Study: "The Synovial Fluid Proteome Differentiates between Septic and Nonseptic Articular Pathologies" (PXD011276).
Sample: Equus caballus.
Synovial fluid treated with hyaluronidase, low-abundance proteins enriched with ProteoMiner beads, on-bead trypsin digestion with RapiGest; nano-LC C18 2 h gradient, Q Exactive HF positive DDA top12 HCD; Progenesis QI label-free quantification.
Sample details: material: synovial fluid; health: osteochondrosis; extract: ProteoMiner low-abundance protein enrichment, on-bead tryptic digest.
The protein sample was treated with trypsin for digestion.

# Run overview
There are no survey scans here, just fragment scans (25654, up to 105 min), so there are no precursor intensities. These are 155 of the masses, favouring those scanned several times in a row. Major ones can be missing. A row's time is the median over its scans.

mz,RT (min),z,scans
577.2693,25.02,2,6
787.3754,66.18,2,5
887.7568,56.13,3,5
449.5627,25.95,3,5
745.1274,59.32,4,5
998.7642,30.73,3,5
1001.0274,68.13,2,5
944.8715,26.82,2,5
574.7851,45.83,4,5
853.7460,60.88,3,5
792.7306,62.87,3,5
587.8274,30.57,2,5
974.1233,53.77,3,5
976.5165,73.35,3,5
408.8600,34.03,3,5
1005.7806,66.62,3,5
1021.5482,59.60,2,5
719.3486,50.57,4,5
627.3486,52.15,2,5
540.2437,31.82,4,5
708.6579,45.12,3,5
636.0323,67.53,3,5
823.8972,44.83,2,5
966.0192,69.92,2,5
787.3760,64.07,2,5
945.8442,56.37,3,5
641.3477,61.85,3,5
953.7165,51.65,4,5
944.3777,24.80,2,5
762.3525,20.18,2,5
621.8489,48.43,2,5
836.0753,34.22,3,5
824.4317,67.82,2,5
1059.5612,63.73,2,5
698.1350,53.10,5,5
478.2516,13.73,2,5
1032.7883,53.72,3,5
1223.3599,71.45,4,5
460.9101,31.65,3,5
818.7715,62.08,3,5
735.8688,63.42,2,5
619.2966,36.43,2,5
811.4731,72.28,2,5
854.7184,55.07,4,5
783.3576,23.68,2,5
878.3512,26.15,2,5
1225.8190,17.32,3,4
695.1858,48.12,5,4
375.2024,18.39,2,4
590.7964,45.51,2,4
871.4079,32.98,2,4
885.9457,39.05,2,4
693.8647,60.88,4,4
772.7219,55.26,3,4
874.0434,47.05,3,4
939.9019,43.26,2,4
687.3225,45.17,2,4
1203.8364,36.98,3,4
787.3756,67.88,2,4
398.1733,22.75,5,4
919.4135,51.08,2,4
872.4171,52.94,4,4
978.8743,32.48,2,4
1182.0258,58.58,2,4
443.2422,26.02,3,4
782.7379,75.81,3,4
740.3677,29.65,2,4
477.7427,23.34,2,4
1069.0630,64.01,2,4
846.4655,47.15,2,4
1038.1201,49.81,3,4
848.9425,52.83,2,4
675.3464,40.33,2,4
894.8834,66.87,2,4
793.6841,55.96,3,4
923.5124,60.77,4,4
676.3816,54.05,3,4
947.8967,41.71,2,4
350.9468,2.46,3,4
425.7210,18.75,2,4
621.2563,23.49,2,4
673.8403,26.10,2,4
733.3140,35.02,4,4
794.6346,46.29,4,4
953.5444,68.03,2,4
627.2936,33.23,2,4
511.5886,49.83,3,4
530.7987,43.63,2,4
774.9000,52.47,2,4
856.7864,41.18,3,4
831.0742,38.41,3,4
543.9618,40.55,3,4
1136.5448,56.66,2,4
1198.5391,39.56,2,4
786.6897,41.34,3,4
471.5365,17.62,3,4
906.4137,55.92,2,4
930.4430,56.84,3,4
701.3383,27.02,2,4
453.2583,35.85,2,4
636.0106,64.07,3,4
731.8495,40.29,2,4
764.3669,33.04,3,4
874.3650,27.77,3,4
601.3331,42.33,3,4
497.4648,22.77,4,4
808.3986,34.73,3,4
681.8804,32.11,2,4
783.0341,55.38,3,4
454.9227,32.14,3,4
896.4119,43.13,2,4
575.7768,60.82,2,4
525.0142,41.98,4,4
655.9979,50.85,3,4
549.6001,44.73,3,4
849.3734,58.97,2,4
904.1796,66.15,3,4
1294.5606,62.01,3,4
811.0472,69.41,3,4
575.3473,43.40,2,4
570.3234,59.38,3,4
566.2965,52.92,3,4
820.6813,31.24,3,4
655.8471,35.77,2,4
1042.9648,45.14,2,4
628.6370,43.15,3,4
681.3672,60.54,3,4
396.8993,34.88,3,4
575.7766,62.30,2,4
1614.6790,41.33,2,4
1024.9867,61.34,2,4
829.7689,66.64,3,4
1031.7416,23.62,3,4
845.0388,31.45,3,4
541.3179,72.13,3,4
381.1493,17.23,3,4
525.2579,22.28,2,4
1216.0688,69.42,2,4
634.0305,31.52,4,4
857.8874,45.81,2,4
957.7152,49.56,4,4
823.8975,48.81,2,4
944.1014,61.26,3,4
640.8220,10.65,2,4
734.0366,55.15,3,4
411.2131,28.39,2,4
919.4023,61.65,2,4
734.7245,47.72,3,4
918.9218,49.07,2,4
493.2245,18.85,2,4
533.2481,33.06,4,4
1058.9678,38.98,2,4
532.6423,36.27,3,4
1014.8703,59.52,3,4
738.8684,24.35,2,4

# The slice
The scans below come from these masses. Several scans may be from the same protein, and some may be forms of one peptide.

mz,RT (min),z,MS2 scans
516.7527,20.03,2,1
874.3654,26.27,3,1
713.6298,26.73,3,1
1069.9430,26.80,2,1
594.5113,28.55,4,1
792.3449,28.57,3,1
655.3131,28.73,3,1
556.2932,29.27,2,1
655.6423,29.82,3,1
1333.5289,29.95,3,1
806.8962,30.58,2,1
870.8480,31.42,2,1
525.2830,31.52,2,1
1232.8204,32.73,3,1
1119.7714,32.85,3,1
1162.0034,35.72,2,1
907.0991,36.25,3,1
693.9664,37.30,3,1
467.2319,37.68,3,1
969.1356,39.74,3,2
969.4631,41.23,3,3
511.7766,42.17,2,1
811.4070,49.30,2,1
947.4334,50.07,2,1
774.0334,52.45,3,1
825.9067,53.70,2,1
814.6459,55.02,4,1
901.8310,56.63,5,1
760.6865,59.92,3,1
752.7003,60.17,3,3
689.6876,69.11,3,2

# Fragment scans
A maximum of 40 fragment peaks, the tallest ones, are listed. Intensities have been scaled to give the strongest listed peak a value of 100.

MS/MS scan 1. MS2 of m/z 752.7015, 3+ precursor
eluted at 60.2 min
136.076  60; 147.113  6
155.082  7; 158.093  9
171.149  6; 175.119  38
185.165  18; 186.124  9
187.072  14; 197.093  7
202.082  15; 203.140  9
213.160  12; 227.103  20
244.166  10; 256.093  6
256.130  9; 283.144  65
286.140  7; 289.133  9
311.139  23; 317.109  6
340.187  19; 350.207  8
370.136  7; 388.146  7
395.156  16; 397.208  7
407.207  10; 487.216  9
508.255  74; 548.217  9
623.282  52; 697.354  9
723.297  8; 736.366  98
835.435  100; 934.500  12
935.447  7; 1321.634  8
Peak assignments: 136.076 is imm(Y); 155.082 is internal GP; 158.093 is y1-17; 175.119 is y1; 185.165 is internal LV-28; 187.072 is internal EG; 202.082 is internal SN; 213.160 is internal LV; 227.103 is internal PE; 283.144 is a2; 286.140 is internal VAD; 289.133 is y2-17; 311.139 is b2; 317.109 is internal DSN; 340.187 is internal PEL; 388.146 is internal ADSN; 397.208 is internal GPEL; 407.207 is y3; 508.255 is y4; 623.282 is y5; 723.297 is b6; 736.366 is y6; 835.435 is y7; 934.500 is y8; 935.447 is b8; 1321.634 is y12
Assignment: FYEGPELVADSNVVLDTTMR, secure
Source protein: Cartilage oligomeric matrix protein (COMP, F6U3D3)

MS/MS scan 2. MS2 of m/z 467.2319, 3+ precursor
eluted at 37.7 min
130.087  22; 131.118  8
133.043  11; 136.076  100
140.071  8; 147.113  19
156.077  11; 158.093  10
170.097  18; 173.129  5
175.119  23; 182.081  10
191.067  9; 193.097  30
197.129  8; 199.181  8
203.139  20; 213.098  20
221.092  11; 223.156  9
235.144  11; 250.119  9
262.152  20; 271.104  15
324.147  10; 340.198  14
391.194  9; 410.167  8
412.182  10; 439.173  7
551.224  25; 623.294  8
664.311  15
Peak assignments: 133.043 is imm(C(cam)); 158.093 is y1-17; 175.119 is y1; 262.152 is y2; 324.147 is b2; 391.194 is y3; 439.173 is b3; 551.224 is y4; 623.294 is b5; 664.311 is y5
Assignment: WHDALLLC(+57.02)ESR, secure
Source protein: C-type mannose receptor 2 (MRC2, F6SEM5)

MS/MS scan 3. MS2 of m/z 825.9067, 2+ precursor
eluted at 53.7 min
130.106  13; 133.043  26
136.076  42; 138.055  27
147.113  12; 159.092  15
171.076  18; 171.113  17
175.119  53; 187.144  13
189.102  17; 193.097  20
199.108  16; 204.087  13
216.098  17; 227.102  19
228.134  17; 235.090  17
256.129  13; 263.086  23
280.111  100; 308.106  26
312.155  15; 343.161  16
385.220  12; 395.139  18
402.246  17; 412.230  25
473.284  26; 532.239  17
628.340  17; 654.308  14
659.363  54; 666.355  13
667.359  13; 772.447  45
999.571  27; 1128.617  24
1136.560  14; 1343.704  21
Peak assignments: 133.043 is a1; 159.092 is imm(W); 175.119 is y1; 216.098 is internal SQ; 228.134 is internal NI; 280.111 is a2; 308.106 is b2; 385.220 is y3-17; 395.139 is b3; 402.246 is y3; 473.284 is y4; 659.363 is y5; 772.447 is y6; 999.571 is y8; 1128.617 is y9; 1343.704 is y11
Assignment: C(+57.02)FSQENIIWANLR, secure
Source protein: Cartilage oligomeric matrix protein (COMP, F6U3D3)

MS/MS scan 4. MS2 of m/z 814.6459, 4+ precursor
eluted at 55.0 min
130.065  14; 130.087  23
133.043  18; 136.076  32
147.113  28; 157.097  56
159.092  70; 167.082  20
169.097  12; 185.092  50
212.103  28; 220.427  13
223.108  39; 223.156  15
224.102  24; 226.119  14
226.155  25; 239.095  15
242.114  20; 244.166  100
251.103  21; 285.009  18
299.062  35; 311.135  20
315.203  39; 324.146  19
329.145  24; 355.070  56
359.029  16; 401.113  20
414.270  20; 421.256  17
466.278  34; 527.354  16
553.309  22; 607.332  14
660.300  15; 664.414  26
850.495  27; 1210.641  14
Peak assignments: 130.087 is y1-17; 133.043 is imm(C(cam)); 136.076 is imm(Y); 147.113 is y1; 157.097 is a2; 159.092 is imm(W); 167.082 is b2-18; 169.097 is internal PA; 185.092 is b2; 212.103 is internal PN; 224.102 is b3-18; 226.119 is internal PAG; 226.155 is y2-18; 242.114 is b3; 244.166 is y2; 311.135 is b4-18; 315.203 is y3; 324.146 is internal WH; 329.145 is b4; 414.270 is y4; 421.256 is internal HIVA; 527.354 is y5; 660.300 is b7-18; 664.414 is y6; 850.495 is y7; 1210.641 is y10
Assignment: PSGSFTTPNWPDRDYPAGVTC(+57.02)VWHIVAPK, probable
Source protein: Procollagen C-endopeptidase enhancer 2 (PCOLCE2, A0A5F5PKQ8)

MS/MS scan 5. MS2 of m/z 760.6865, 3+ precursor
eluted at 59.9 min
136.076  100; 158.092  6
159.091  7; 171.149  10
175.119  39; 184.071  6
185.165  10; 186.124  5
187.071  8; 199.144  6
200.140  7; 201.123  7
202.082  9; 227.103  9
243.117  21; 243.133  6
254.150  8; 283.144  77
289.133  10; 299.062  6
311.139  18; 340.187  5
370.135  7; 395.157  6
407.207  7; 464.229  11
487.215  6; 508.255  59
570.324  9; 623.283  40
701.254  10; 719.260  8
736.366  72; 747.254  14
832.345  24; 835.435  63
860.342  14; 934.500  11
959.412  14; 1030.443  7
Against scan 1, this peptide measures about 23.95 Da heavier. The peaks in common include that scan's b2, y1, y3, y4, y5, y6, y7 and y8. Shifted by that mass: scan 1's b6 to 747.254, b8 to 959.412.
Peak assignments: 136.076 is imm(Y); 158.092 is y1-17; 171.149 is internal VV-28; 175.119 is y1; 184.071 is internal SN-18; 187.071 is internal AD; 199.144 is internal VV; 202.082 is internal SN; 227.103 is internal PE; 243.133 is internal EL; 283.144 is a2; 289.133 is y2-17; 311.139 is b2; 340.187 is internal PEL; 407.207 is y3; 508.255 is y4; 623.283 is y5; 719.260 is a6; 736.366 is y6; 747.254 is b6; 832.345 is a7; 835.435 is y7; 860.342 is b7; 934.500 is y8; 959.412 is b8; 1030.443 is b9
Assignment: FYEGPELVADSNVVLDTTMR with an aluminium ion in place of three protons (+23.958 Da); the site is not settled, probable
Source protein: Cartilage oligomeric matrix protein (COMP, F6U3D3)

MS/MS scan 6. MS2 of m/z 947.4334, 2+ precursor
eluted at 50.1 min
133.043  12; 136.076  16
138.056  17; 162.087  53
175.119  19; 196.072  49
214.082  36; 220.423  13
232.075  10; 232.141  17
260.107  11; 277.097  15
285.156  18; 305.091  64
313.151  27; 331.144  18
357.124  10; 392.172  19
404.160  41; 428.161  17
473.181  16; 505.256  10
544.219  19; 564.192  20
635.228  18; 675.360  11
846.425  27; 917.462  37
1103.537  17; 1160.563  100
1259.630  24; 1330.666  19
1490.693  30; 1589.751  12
Peak assignments: 133.043 is imm(C(cam)); 175.119 is y1; 232.075 is internal C(+57.02)A; 232.141 is y2; 260.107 is internal C(+57.02)V; 277.097 is a2; 285.156 is internal NGL; 305.091 is b2; 331.144 is internal VC(+57.02)A; 392.172 is y3; 404.160 is b3; 505.256 is y4; 564.192 is b4; 635.228 is b5; 675.360 is y6; 846.425 is y8; 917.462 is y9; 1103.537 is y10; 1160.563 is y11; 1259.630 is y12; 1330.666 is y13; 1490.693 is y14
Assignment: (+57.02)-SC(+57.02)VC(+57.02)AVGWAGNGLLC(+57.02)GR, probable
Source protein: Cartilage oligomeric matrix protein (COMP, F6U3D3)

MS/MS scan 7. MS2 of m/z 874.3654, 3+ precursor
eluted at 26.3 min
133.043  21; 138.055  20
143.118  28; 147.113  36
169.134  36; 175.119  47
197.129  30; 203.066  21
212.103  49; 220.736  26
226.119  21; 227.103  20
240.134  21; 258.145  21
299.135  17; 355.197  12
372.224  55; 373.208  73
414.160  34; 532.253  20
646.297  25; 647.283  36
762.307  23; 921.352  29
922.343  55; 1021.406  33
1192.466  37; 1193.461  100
Peak assignments: 133.043 is imm(C(cam)); 147.113 is y1; 169.134 is a2; 197.129 is b2; 203.066 is internal SD; 212.103 is internal PN; 226.119 is internal PQ; 258.145 is y2-17; 299.135 is internal PNS; 355.197 is y3-17; 372.224 is y3; 414.160 is internal PNSD; 532.253 is y4; 647.283 is y5; 762.307 is y6; 922.343 is y7; 1021.406 is y8; 1193.461 is y10
Assignment: VPNSDQKDSDGDGIGDVC(+57.02)DN(+0.98)C(+57.02)PQK, favoured
Source protein: Cartilage oligomeric matrix protein (COMP, F6U3D3), if the peptide is right

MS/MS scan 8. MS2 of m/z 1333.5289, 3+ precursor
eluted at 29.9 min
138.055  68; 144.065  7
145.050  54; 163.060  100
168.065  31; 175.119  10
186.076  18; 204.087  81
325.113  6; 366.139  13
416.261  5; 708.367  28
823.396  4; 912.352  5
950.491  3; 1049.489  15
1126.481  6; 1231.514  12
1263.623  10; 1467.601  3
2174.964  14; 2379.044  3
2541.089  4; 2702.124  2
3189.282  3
Peak assignments: no assignments
Assignment: unidentified

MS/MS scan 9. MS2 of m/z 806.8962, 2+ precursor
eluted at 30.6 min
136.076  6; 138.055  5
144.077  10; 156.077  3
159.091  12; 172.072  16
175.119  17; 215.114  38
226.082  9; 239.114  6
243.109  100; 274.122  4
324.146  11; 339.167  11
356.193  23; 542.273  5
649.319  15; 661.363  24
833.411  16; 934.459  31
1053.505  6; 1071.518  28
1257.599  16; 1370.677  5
Peak assignments: 144.077 is a1; 159.091 is imm(W); 172.072 is b1; 175.119 is y1; 215.114 is a2; 226.082 is b2-17; 239.114 is internal HT; 243.109 is b2; 324.146 is internal WH; 339.167 is b3-17; 356.193 is b3; 542.273 is b4; 661.363 is y6; 833.411 is y8; 934.459 is y9; 1053.505 is y10-18; 1071.518 is y10; 1257.599 is y11; 1370.677 is y12
Assignment: (+57.02)-NALWHTGDTASQVR, probable
Source protein: Cartilage oligomeric matrix protein (COMP, F6U3D3)

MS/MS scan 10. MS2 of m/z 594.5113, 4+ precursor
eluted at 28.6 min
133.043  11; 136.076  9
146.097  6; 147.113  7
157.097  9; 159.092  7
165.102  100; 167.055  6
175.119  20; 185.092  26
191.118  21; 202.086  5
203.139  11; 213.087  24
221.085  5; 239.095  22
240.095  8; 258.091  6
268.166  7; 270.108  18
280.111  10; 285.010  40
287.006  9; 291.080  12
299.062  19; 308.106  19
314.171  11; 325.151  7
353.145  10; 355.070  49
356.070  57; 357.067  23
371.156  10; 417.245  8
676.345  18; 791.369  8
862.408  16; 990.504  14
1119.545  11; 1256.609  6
Peak assignments: 133.043 is imm(C(cam)); 175.119 is y1; 280.111 is a2; 308.106 is b2; 417.245 is y3; 676.345 is y5; 791.369 is y6; 862.408 is y7; 990.504 is y8; 1119.545 is y9; 1256.609 is y10
Assignment: FC(+57.02)PDGTPSPC(+57.02)HEKADC(+57.02)VLER, probable
Source protein: Cartilage oligomeric matrix protein (COMP, F6U3D3)

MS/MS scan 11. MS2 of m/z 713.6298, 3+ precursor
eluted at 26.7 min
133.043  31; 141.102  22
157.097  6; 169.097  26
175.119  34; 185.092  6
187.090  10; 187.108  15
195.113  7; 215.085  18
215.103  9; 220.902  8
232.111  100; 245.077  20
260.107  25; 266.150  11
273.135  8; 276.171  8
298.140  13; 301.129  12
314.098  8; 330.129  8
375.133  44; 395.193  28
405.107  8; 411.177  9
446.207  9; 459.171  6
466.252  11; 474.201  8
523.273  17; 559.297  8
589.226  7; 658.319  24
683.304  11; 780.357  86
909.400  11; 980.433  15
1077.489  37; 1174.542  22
Peak assignments: 133.043 is a1; 141.102 is internal PA-28; 157.097 is internal SP-28; 169.097 is internal PA; 175.119 is y1; 185.092 is internal SP; 187.108 is internal VD-28; 195.113 is internal PP; 215.103 is internal VD; 232.111 is a2; 245.077 is internal DE; 260.107 is b2; 266.150 is internal PPA; 298.140 is internal PAE; 330.129 is internal DVD; 375.133 is b3; 395.193 is internal PPAE; 405.107 is internal DEC(+57.02); 446.207 is a4; 459.171 is internal DVDE; 466.252 is y4; 474.201 is b4; 523.273 is y5; 589.226 is b5; 683.304 is y6; 780.357 is y7; 909.400 is y8; 980.433 is y9; 1077.489 is y10; 1174.542 is y11
Assignment: C(+57.02)VDVDEC(+57.02)SPPAEPC(+57.02)GPGHR, secure
Source protein: Fibulin-1 (FBLN1, A0A3Q2GXX5)

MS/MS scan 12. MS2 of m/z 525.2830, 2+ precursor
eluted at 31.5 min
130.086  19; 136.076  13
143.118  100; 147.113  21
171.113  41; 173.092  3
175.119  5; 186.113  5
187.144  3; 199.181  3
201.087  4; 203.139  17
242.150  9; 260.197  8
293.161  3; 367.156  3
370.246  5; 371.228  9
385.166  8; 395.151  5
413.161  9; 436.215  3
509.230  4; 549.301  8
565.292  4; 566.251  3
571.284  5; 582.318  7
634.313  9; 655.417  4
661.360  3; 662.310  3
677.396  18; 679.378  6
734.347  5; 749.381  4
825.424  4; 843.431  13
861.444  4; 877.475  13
Peak assignments: 130.086 is y1-17; 143.118 is a2; 147.113 is y1; 171.113 is b2; 242.150 is b3; 260.197 is y2; 367.156 is a4; 370.246 is y3-18; 371.228 is y3-17; 395.151 is b4; 634.313 is a7; 655.417 is y6; 662.310 is b7; 861.444 is y8-18
Assignment: AVAEPGIQLK with an aluminium ion in place of three protons (+23.958 Da); the site is not settled, probable
Source protein: Cartilage oligomeric matrix protein (COMP, F6U3D3)

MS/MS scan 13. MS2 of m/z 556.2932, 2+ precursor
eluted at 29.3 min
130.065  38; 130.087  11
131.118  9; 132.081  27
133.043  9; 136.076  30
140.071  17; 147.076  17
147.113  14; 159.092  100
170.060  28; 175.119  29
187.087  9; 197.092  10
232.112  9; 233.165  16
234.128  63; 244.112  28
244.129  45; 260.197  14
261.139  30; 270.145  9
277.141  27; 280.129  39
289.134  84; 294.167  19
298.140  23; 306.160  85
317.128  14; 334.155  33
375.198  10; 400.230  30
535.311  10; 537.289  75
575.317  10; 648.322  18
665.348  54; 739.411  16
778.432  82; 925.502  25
Peak assignments: 147.076 is y1; 159.092 is imm(W); 244.129 is y2; 294.167 is internal HR; 306.160 is a2; 334.155 is b2; 400.230 is y3; 535.311 is internal LQHR; 537.289 is y4; 648.322 is y5-17; 665.348 is y5; 778.432 is y6; 925.502 is y7
Assignment: WFLQHRPQ, secure
Source protein: Cartilage oligomeric matrix protein (COMP, F6U3D3)

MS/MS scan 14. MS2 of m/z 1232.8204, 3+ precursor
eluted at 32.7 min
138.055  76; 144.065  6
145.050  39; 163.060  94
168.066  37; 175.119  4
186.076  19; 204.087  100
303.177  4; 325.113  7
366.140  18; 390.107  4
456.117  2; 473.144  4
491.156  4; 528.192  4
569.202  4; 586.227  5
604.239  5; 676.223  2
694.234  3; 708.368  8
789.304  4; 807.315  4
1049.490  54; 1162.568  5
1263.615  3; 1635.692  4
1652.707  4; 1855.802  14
Peak assignments: 138.055 is ox HexNAc fragment; 144.065 is ox HexNAc fragment; 168.066 is ox HexNAc-2H2O; 175.119 is y1; 186.076 is ox HexNAc-H2O; 204.087 is ox HexNAc; 303.177 is y2; 366.140 is ox HexHexNAc; 390.107 is b3; 473.144 is b4-18; 491.156 is b4; 528.192 is ox Hex2HexNAc; 586.227 is b5-18; 604.239 is b5; 708.368 is y5; 1049.490 is y8; 1162.568 is y9; 1263.615 is y10; 1652.707 is Y0; 1855.802 is Y1
Assignment: C(+57.02)NDTIPEDYEIQR, glycosylated (about 2044 Da of glycan, composition uncertain), probable
Source protein: Cartilage oligomeric matrix protein (COMP, F6U3D3)

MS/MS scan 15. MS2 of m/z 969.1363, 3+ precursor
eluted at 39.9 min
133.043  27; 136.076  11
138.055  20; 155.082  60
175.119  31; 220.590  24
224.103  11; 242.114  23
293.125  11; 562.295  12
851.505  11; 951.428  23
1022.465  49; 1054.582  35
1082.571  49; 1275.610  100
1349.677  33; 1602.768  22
Peak assignments: 133.043 is imm(C(cam)); 155.082 is internal PG; 175.119 is y1; 224.103 is internal PGS-18; 242.114 is internal PGS; 562.295 is y6; 851.505 is b8; 951.428 is y9; 1022.465 is y10; 1054.582 is a10; 1082.571 is b10; 1275.610 is y13
Assignment: VSVRPLAQC(+57.02)APGSC(+57.02)FPGVAC(+57.02)TQTASGAR, probable
Source protein: Cartilage oligomeric matrix protein (COMP, F6U3D3)

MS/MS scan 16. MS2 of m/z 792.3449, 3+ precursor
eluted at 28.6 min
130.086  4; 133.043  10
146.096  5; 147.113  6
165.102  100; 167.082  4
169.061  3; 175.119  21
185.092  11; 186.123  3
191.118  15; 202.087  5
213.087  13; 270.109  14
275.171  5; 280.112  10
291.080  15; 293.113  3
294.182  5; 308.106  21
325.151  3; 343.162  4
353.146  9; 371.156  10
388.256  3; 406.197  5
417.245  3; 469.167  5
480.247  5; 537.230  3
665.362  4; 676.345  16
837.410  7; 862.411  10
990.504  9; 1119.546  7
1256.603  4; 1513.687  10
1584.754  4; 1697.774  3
The same neutral mass as scan 10, in a different charge state and at about the same time. Recurring here: scan 10's b2, y1, y3, y5, y7, y8, y9 and y10.
Peak assignments: 133.043 is imm(C(cam)); 175.119 is y1; 270.109 is internal PDG; 280.112 is a2; 308.106 is b2; 343.162 is internal GTPS; 371.156 is internal PDGT; 417.245 is y3; 676.345 is y5; 862.411 is y7; 990.504 is y8; 1119.546 is y9; 1256.603 is y10; 1513.687 is y12; 1697.774 is y14
Assignment: FC(+57.02)PDGTPSPC(+57.02)HEKADC(+57.02)VLER, secure
Source protein: Cartilage oligomeric matrix protein (COMP, F6U3D3)

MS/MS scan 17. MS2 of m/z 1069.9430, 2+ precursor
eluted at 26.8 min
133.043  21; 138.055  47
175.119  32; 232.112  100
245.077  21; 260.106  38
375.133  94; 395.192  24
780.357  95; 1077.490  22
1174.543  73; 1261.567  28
The same neutral mass as scan 11, at another charge and at about the same time. Recurring here: scan 11's b2, b3, y1, y7, y10 and y11.
Peak assignments: 133.043 is a1; 175.119 is y1; 232.112 is a2; 245.077 is internal DE; 260.106 is b2; 375.133 is b3; 395.192 is internal PPAE; 780.357 is y7; 1077.490 is y10; 1174.543 is y11; 1261.567 is y12
Assignment: C(+57.02)VDVDEC(+57.02)SPPAEPC(+57.02)GPGHR, probable
Source protein: Fibulin-1 (FBLN1, A0A3Q2GXX5)

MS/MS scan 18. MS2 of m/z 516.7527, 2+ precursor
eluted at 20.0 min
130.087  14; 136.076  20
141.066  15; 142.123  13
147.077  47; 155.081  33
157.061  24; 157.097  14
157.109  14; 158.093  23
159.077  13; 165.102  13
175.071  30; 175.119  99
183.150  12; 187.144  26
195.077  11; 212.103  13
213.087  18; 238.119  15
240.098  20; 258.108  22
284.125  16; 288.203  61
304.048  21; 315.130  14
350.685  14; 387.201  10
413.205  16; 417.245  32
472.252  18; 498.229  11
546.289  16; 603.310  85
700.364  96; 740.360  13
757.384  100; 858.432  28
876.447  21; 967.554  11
Peak assignments: 141.066 is internal TG-18; 147.077 is a2; 155.081 is internal GP; 157.061 is b2-18; 157.109 is y1-18; 158.093 is y1-17; 159.077 is internal TG; 175.071 is b2; 175.119 is y1; 212.103 is internal GPG; 258.108 is b3-18; 284.125 is internal PGE; 288.203 is y2; 315.130 is b4-18; 350.685 is y6^2; 417.245 is y3; 546.289 is y4; 603.310 is y5; 700.364 is y6; 740.360 is y7-17; 757.384 is y7; 858.432 is y8
Assignment: SSTGPGEQ(+0.98)LR, secure
Source protein: Cartilage oligomeric matrix protein (COMP, F6U3D3)

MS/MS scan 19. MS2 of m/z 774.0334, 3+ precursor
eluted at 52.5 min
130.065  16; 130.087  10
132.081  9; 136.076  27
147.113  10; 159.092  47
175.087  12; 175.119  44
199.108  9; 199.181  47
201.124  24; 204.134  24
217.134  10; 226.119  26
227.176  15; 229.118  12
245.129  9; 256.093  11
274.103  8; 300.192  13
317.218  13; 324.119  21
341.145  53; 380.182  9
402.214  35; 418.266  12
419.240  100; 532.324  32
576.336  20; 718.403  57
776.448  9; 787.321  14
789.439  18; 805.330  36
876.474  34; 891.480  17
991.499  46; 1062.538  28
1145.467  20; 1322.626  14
Peak assignments: 136.076 is imm(Y); 159.092 is imm(W); 175.119 is y1; 201.124 is b2; 217.134 is internal PF-28; 226.119 is internal PQ; 229.118 is internal DL; 245.129 is internal PF; 256.093 is internal ADS-18; 274.103 is internal ADS; 341.145 is internal PQD; 402.214 is y3-17; 419.240 is y3; 532.324 is y4; 718.403 is y5; 787.321 is b7-18; 789.439 is y6; 805.330 is b7; 876.474 is y7; 991.499 is y8; 1062.538 is y9; 1145.467 is b10
Assignment: ISYHGSC(+57.02)PQDLADSAWIPFR, secure
Source protein: C-type mannose receptor 2 (MRC2, F6SEM5)

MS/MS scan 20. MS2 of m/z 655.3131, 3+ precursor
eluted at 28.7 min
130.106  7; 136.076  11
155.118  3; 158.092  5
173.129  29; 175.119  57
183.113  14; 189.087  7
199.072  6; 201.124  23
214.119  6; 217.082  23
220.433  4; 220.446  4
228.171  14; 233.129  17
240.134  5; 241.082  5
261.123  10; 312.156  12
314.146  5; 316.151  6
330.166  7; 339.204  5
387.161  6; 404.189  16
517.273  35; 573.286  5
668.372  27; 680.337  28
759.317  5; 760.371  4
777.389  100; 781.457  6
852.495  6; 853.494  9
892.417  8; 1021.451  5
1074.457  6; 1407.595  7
Peak assignments: 136.076 is imm(Y); 158.092 is y1-17; 173.129 is a2; 175.119 is y1; 183.113 is b2-18; 189.087 is internal SE-28; 199.072 is internal SE-18; 201.124 is b2; 217.082 is internal SE; 228.171 is internal VK; 233.129 is internal PY-28; 261.123 is internal PY; 312.156 is b3-18; 316.151 is internal SEV; 330.166 is b3; 387.161 is y3-17; 404.189 is y3; 517.273 is y4; 680.337 is y5; 777.389 is y6; 892.417 is y7; 1021.451 is y8; 1407.595 is y11
Assignment: ISEVKEEQEDPYLNDR, secure
Source protein: Fibulin-1 (FBLN1, A0A3Q2GXX5)

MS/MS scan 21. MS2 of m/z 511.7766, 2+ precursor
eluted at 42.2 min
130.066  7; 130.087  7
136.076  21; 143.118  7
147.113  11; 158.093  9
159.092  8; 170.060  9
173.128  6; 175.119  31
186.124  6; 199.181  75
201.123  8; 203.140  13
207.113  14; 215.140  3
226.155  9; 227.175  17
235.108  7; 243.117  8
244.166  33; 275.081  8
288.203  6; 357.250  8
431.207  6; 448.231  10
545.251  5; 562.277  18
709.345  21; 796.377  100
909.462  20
Peak assignments: 158.093 is y1-17; 173.128 is internal LS-28; 175.119 is y1; 199.181 is a2; 201.123 is internal LS; 207.113 is internal SF-28; 227.175 is b2; 235.108 is internal SF; 275.081 is internal NC(+57.02); 288.203 is y2; 431.207 is y3-17; 448.231 is y3; 545.251 is y4-17; 562.277 is y4; 709.345 is y5; 796.377 is y6; 909.462 is y7
Assignment: ILSFNC(+57.02)LR, secure
Source protein: Sushi domain-containing protein (A0A3Q2HSL5)

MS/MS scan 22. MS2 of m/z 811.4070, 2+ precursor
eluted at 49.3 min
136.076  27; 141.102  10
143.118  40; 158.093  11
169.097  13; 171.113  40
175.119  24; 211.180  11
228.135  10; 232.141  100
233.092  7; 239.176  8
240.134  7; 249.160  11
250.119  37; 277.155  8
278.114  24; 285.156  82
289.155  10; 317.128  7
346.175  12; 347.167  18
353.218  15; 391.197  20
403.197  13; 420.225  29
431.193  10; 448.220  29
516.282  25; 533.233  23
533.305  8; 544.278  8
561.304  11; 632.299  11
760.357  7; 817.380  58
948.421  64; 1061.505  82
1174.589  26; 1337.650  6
Peak assignments: 136.076 is imm(Y); 143.118 is a2; 158.093 is y1-17; 171.113 is b2; 175.119 is y1; 228.135 is internal LN; 232.141 is y2; 249.160 is internal YI-28; 250.119 is internal NY-28; 277.155 is internal YI; 278.114 is internal NY; 285.156 is b3; 317.128 is internal MGQ; 347.167 is y3; 391.197 is internal LNY; 420.225 is a4; 431.193 is b4-17; 448.220 is b4; 533.233 is y5; 533.305 is a5; 544.278 is b5-17; 561.304 is b5; 632.299 is y6; 760.357 is y7; 817.380 is y8; 948.421 is y9; 1061.505 is y10; 1174.589 is y11; 1337.650 is y12
Assignment: GLNYIIMGQVGEDGR, secure
Source protein: Procollagen C-endopeptidase enhancer 2 (PCOLCE2, A0A5F5PKQ8)

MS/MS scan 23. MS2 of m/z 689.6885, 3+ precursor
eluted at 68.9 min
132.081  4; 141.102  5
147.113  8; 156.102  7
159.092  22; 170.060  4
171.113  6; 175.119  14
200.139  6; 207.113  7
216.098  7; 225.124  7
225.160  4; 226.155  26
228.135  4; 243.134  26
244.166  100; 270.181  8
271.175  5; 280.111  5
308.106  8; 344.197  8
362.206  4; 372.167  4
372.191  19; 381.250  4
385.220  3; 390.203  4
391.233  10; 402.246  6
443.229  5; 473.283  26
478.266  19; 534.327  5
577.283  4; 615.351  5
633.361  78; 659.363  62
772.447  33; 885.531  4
Against scan 3, the neutral mass is about 416.24 Da heavier. The peaks in common include scan 3's y1, y3, y4, y5 and y6.
Peak assignments: 159.092 is imm(W); 171.113 is b2; 175.119 is y1; 270.181 is b3; 271.175 is y2-17; 372.167 is internal WAN; 385.220 is y3-17; 402.246 is y3; 473.283 is y4; 577.283 is b5; 659.363 is y5; 772.447 is y6; 885.531 is y7
Assignment: LGVFC(+57.02)FSQENIIWANLR, secure
Source protein: Cartilage oligomeric matrix protein (COMP, F6U3D3)

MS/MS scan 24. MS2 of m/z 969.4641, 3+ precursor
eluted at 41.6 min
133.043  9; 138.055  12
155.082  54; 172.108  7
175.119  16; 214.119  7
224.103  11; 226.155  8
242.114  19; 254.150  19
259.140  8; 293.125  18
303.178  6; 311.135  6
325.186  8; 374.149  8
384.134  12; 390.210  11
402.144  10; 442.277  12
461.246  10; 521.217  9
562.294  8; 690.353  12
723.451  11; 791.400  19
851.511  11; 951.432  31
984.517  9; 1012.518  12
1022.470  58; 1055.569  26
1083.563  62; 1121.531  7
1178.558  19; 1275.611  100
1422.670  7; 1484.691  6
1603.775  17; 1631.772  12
Against scan 15, the neutral mass is about 0.98 Da heavier. Shared peaks include scan 15's y1, y6, y9, y10 and y13. Moved by the same mass: that scan's b10 to 1083.563.
Peak assignments: 133.043 is imm(C(cam)); 155.082 is internal PG; 175.119 is y1; 224.103 is internal PGS-18; 242.114 is internal PGS; 254.150 is internal PGV; 303.178 is y3; 325.186 is internal PGVA; 390.210 is y4; 402.144 is internal PGSC(+57.02); 442.277 is b4; 461.246 is y5; 562.294 is y6; 690.353 is y7; 723.451 is b7; 791.400 is y8; 951.432 is y9; 1012.518 is b9; 1022.470 is y10; 1055.569 is a10; 1083.563 is b10; 1121.531 is y11; 1178.558 is y12; 1275.611 is y13; 1422.670 is y14; 1484.691 is b14; 1603.775 is a15; 1631.772 is b15
Assignment: VSVRPLAQ(+0.98)C(+57.02)APGSC(+57.02)FPGVAC(+57.02)TQTASGAR, probable
Source protein: Cartilage oligomeric matrix protein (COMP, F6U3D3)

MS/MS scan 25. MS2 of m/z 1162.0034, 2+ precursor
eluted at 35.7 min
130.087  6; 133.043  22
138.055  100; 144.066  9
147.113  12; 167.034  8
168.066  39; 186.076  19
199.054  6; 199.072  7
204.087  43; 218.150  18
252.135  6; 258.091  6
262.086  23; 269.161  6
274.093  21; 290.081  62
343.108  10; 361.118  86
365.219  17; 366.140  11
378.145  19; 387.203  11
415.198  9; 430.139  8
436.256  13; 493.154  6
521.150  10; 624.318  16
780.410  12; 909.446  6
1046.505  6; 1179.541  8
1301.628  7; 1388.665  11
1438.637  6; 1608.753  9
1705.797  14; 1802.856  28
Peak assignments: 130.087 is y1-17; 133.043 is a1; 147.113 is y1; 218.150 is y2; 252.135 is internal PPG; 258.091 is internal C(+57.02)P; 262.086 is a2; 290.081 is b2; 343.108 is b3-18; 361.118 is b3; 365.219 is y3; 415.198 is internal PPGY; 436.256 is y4; 493.154 is a4; 521.150 is b4; 624.318 is y6; 780.410 is y8; 909.446 is y9; 1046.505 is y10; 1301.628 is y13; 1388.665 is y14; 1608.753 is y16; 1705.797 is y17; 1802.856 is y18
Assignment: C(+57.02)EAC(+57.02)PPGYSGPTHEGVGMAFAK, secure
Source protein: Cartilage oligomeric matrix protein (COMP, F6U3D3)

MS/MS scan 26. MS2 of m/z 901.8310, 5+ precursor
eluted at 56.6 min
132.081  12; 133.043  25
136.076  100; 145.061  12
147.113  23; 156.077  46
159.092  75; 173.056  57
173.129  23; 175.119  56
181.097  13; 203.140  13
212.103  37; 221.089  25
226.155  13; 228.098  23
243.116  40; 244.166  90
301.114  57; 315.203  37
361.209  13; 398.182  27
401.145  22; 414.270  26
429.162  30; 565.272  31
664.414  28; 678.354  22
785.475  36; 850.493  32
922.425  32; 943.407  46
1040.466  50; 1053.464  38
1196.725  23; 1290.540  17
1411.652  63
Peak assignments: 133.043 is imm(C(cam)); 136.076 is imm(Y); 145.061 is a2; 147.113 is y1; 159.092 is imm(W); 173.056 is b2; 212.103 is internal PN; 226.155 is y2-18; 244.166 is y2; 301.114 is b3; 315.203 is y3; 398.182 is internal PNW; 414.270 is y4; 664.414 is y6; 850.493 is y7
Assignment: GDQYC(+57.02)GGLLERPSGSFTTPNWPDRDYPAGVTC(+57.02)VWHIVAPK at M+1, uncertain; GDQYC(+57.02)GGLLERPSGSFTTPN(+0.98)WPDRDYPAGVTC(+57.02)VWHIVAPK, outside chance
A deamidated peptide is hard to tell from a heavier isotope of the unmodified one.
Source protein: Procollagen C-endopeptidase enhancer 2 (PCOLCE2, A0A5F5PKQ8), if the peptide is right

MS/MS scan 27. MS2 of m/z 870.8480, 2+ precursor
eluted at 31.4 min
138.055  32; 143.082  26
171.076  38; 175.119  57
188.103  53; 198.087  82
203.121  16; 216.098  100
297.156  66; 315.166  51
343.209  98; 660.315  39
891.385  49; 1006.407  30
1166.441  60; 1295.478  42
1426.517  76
Peak assignments: 175.119 is y1; 188.103 is a2; 198.087 is b2-18; 216.098 is b2; 297.156 is b3-18; 315.166 is b3; 343.209 is y3; 660.315 is y6; 891.385 is y8; 1006.407 is y9; 1166.441 is y10; 1295.478 is y11; 1426.517 is y12
Assignment: NTVMEC(+57.02)DAC(+57.02)GMQ(+0.98)PAR, probable
Source protein: Cartilage oligomeric matrix protein (COMP, F6U3D3)

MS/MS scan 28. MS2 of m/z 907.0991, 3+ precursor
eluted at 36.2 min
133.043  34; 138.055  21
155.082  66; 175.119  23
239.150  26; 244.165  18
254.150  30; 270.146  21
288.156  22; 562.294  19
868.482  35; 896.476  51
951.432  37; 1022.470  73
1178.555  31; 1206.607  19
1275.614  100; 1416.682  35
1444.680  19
Relative to scan 15, the neutral mass is about 186.11 Da lighter. The peaks in common include scan 15's y1, y6, y9, y10 and y13. Moved by the same mass: that scan's b10 to 896.476 (b8 here).
Peak assignments: 133.043 is imm(C(cam)); 155.082 is internal PG; 175.119 is y1; 239.150 is b2-17; 254.150 is internal PGV; 562.294 is y6; 868.482 is a8; 896.476 is b8; 951.432 is y9; 1022.470 is y10; 1178.555 is y12; 1275.614 is y13; 1416.682 is a13; 1444.680 is b13
Assignment: VRPLAQC(+57.02)APGSC(+57.02)FPGVAC(+57.02)TQTASGAR, probable
Source protein: Cartilage oligomeric matrix protein (COMP, F6U3D3)

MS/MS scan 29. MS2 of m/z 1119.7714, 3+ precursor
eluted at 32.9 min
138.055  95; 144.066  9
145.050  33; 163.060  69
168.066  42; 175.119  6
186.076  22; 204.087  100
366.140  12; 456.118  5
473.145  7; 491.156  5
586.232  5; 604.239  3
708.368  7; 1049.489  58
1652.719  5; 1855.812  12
Peak assignments: 138.055 is ox HexNAc fragment; 144.066 is ox HexNAc fragment; 168.066 is ox HexNAc-2H2O; 175.119 is y1; 186.076 is ox HexNAc-H2O; 204.087 is ox HexNAc; 366.140 is ox HexHexNAc; 473.145 is b4-18; 491.156 is b4; 586.232 is b5-18; 604.239 is b5; 708.368 is y5; 1049.489 is y8; 1652.719 is Y0; 1855.812 is Y1
Assignment: C(+57.02)N(+1702.58)DTIPEDYEIQR at M+2, probable
Source protein: Cartilage oligomeric matrix protein (COMP, F6U3D3)

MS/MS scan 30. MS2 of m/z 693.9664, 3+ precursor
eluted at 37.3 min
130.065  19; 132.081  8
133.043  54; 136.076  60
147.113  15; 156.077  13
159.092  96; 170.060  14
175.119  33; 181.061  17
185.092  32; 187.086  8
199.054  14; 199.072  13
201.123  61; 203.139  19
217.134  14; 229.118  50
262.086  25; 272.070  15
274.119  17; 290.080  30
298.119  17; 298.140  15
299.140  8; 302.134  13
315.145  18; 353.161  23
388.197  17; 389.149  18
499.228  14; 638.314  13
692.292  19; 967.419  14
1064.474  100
Peak assignments: 133.043 is imm(C(cam)); 136.076 is imm(Y); 159.092 is imm(W); 175.119 is y1; 185.092 is internal PS; 201.123 is a2; 229.118 is b2; 262.086 is internal EC(+57.02)-28; 272.070 is internal EC(+57.02)-18; 274.119 is internal SW; 290.080 is internal EC(+57.02); 315.145 is internal WQ; 389.149 is b3; 499.228 is internal PSWQ; 692.292 is y5; 967.419 is y7; 1064.474 is y8
Assignment: VEC(+57.02)EPSWQPFQGHC(+57.02)YR, probable
Source protein: C-type mannose receptor 2 (MRC2, F6SEM5)

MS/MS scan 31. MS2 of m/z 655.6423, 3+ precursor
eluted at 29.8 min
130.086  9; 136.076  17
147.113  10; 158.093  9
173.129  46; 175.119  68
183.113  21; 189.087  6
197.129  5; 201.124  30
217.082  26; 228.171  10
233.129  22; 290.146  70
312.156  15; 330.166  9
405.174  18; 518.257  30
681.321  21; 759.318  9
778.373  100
Against scan 20, the neutral mass is about 0.99 Da heavier. The peaks in common include that scan's b2, b3 and y1. Moved by the same mass: that scan's y3 to 405.174, y4 to 518.257, y5 to 681.321, y6 to 778.373.
Peak assignments: 136.076 is imm(Y); 158.093 is y1-17; 173.129 is a2; 175.119 is y1; 183.113 is b2-18; 189.087 is internal SE-28; 201.124 is b2; 217.082 is internal SE; 228.171 is internal VK; 290.146 is y2; 312.156 is b3-18; 330.166 is b3; 405.174 is y3; 518.257 is y4; 681.321 is y5; 778.373 is y6
Assignment: ISEVKEEQEDPYLN(+0.98)DR, secure
Source protein: Fibulin-1 (FBLN1, A0A3Q2GXX5)

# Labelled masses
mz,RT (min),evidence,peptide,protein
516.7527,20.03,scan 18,SSTGPGEQ(+0.98)LR,COMP
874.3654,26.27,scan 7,VPNSDQKDSDGDGIGDVC(+57.02)DN(+0.98)C(+57.02)PQK (uncertain),"COMP, if the peptide is right"
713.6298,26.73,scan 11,C(+57.02)VDVDEC(+57.02)SPPAEPC(+57.02)GPGHR,FBLN1
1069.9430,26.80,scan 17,C(+57.02)VDVDEC(+57.02)SPPAEPC(+57.02)GPGHR,FBLN1
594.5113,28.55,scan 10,FC(+57.02)PDGTPSPC(+57.02)HEKADC(+57.02)VLER,COMP
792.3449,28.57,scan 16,FC(+57.02)PDGTPSPC(+57.02)HEKADC(+57.02)VLER,COMP
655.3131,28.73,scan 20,ISEVKEEQEDPYLNDR,FBLN1
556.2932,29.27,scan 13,WFLQHRPQ,COMP
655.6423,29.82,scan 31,ISEVKEEQEDPYLN(+0.98)DR,FBLN1
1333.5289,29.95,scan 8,no label,-
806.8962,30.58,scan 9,(+57.02)-NALWHTGDTASQVR,COMP
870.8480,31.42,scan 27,NTVMEC(+57.02)DAC(+57.02)GMQ(+0.98)PAR,COMP
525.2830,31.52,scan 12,"AVAEPGIQLK and an aluminium ion in place of three protons (+23.958 Da), position not fixed by the fragments",COMP
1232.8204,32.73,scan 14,"C(+57.02)NDTIPEDYEIQR with an N-glycan of about 2044 Da, composition not settled",COMP
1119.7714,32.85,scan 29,C(+57.02)N(+1702.58)DTIPEDYEIQR at M+2,COMP
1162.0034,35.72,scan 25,C(+57.02)EAC(+57.02)PPGYSGPTHEGVGMAFAK,COMP
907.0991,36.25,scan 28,VRPLAQC(+57.02)APGSC(+57.02)FPGVAC(+57.02)TQTASGAR,COMP
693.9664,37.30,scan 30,VEC(+57.02)EPSWQPFQGHC(+57.02)YR,MRC2
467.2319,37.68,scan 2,WHDALLLC(+57.02)ESR,MRC2
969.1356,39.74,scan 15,VSVRPLAQC(+57.02)APGSC(+57.02)FPGVAC(+57.02)TQTASGAR,COMP
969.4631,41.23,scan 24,VSVRPLAQ(+0.98)C(+57.02)APGSC(+57.02)FPGVAC(+57.02)TQTASGAR,COMP
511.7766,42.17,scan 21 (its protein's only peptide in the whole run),ILSFNC(+57.02)LR,Sushi domain-containing protein (A0A3Q2HSL5) (rests on one peptide)
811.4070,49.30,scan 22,GLNYIIMGQVGEDGR,PCOLCE2
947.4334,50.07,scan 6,(+57.02)-SC(+57.02)VC(+57.02)AVGWAGNGLLC(+57.02)GR,COMP
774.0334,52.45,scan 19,ISYHGSC(+57.02)PQDLADSAWIPFR,MRC2
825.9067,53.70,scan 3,C(+57.02)FSQENIIWANLR,COMP
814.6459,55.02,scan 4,PSGSFTTPNWPDRDYPAGVTC(+57.02)VWHIVAPK,PCOLCE2
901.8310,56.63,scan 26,GDQYC(+57.02)GGLLERPSGSFTTPNWPDRDYPAGVTC(+57.02)VWHIVAPK at M+1 (uncertain),"PCOLCE2, if the peptide is right"
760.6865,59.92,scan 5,FYEGPELVADSNVVLDTTMR with an aluminium ion in place of three protons (+23.958 Da) (unlocalised),COMP
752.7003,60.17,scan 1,FYEGPELVADSNVVLDTTMR,COMP
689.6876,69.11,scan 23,LGVFC(+57.02)FSQENIIWANLR,COMP

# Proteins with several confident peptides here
- Scans 1, 3, 5, 6, 9, 10, 12, 13, 14, 15, 16, 18, 23, 24, 25, 27, 28 and 29: 14 peptides of Cartilage oligomeric matrix protein (COMP, F6U3D3). These scans cover residues 69-83, 87-114, 155-176, 232-251, 256-272, 633-642, 646-669, 688-695, 703-722, 726-742 and 745-757 of its 761 residues. Scan 7 may belong here too.
- Scans 2, 19 and 30: 3 peptides of C-type mannose receptor 2 (MRC2, F6SEM5). These scans cover residues 349-364, 1115-1125 and 1224-1243 of its 1456 residues.
- Scans 4 and 22: 2 peptides of Procollagen C-endopeptidase enhancer 2 (PCOLCE2, A0A5F5PKQ8). These scans cover residues 160-188 and 344-358 of its 386 residues. Scan 26 may belong here too.
- Scans 11, 17, 20 and 31: 2 peptides of Fibulin-1 (FBLN1, A0A3Q2GXX5). These scans cover residues 166-181 and 356-374 of its 705 residues.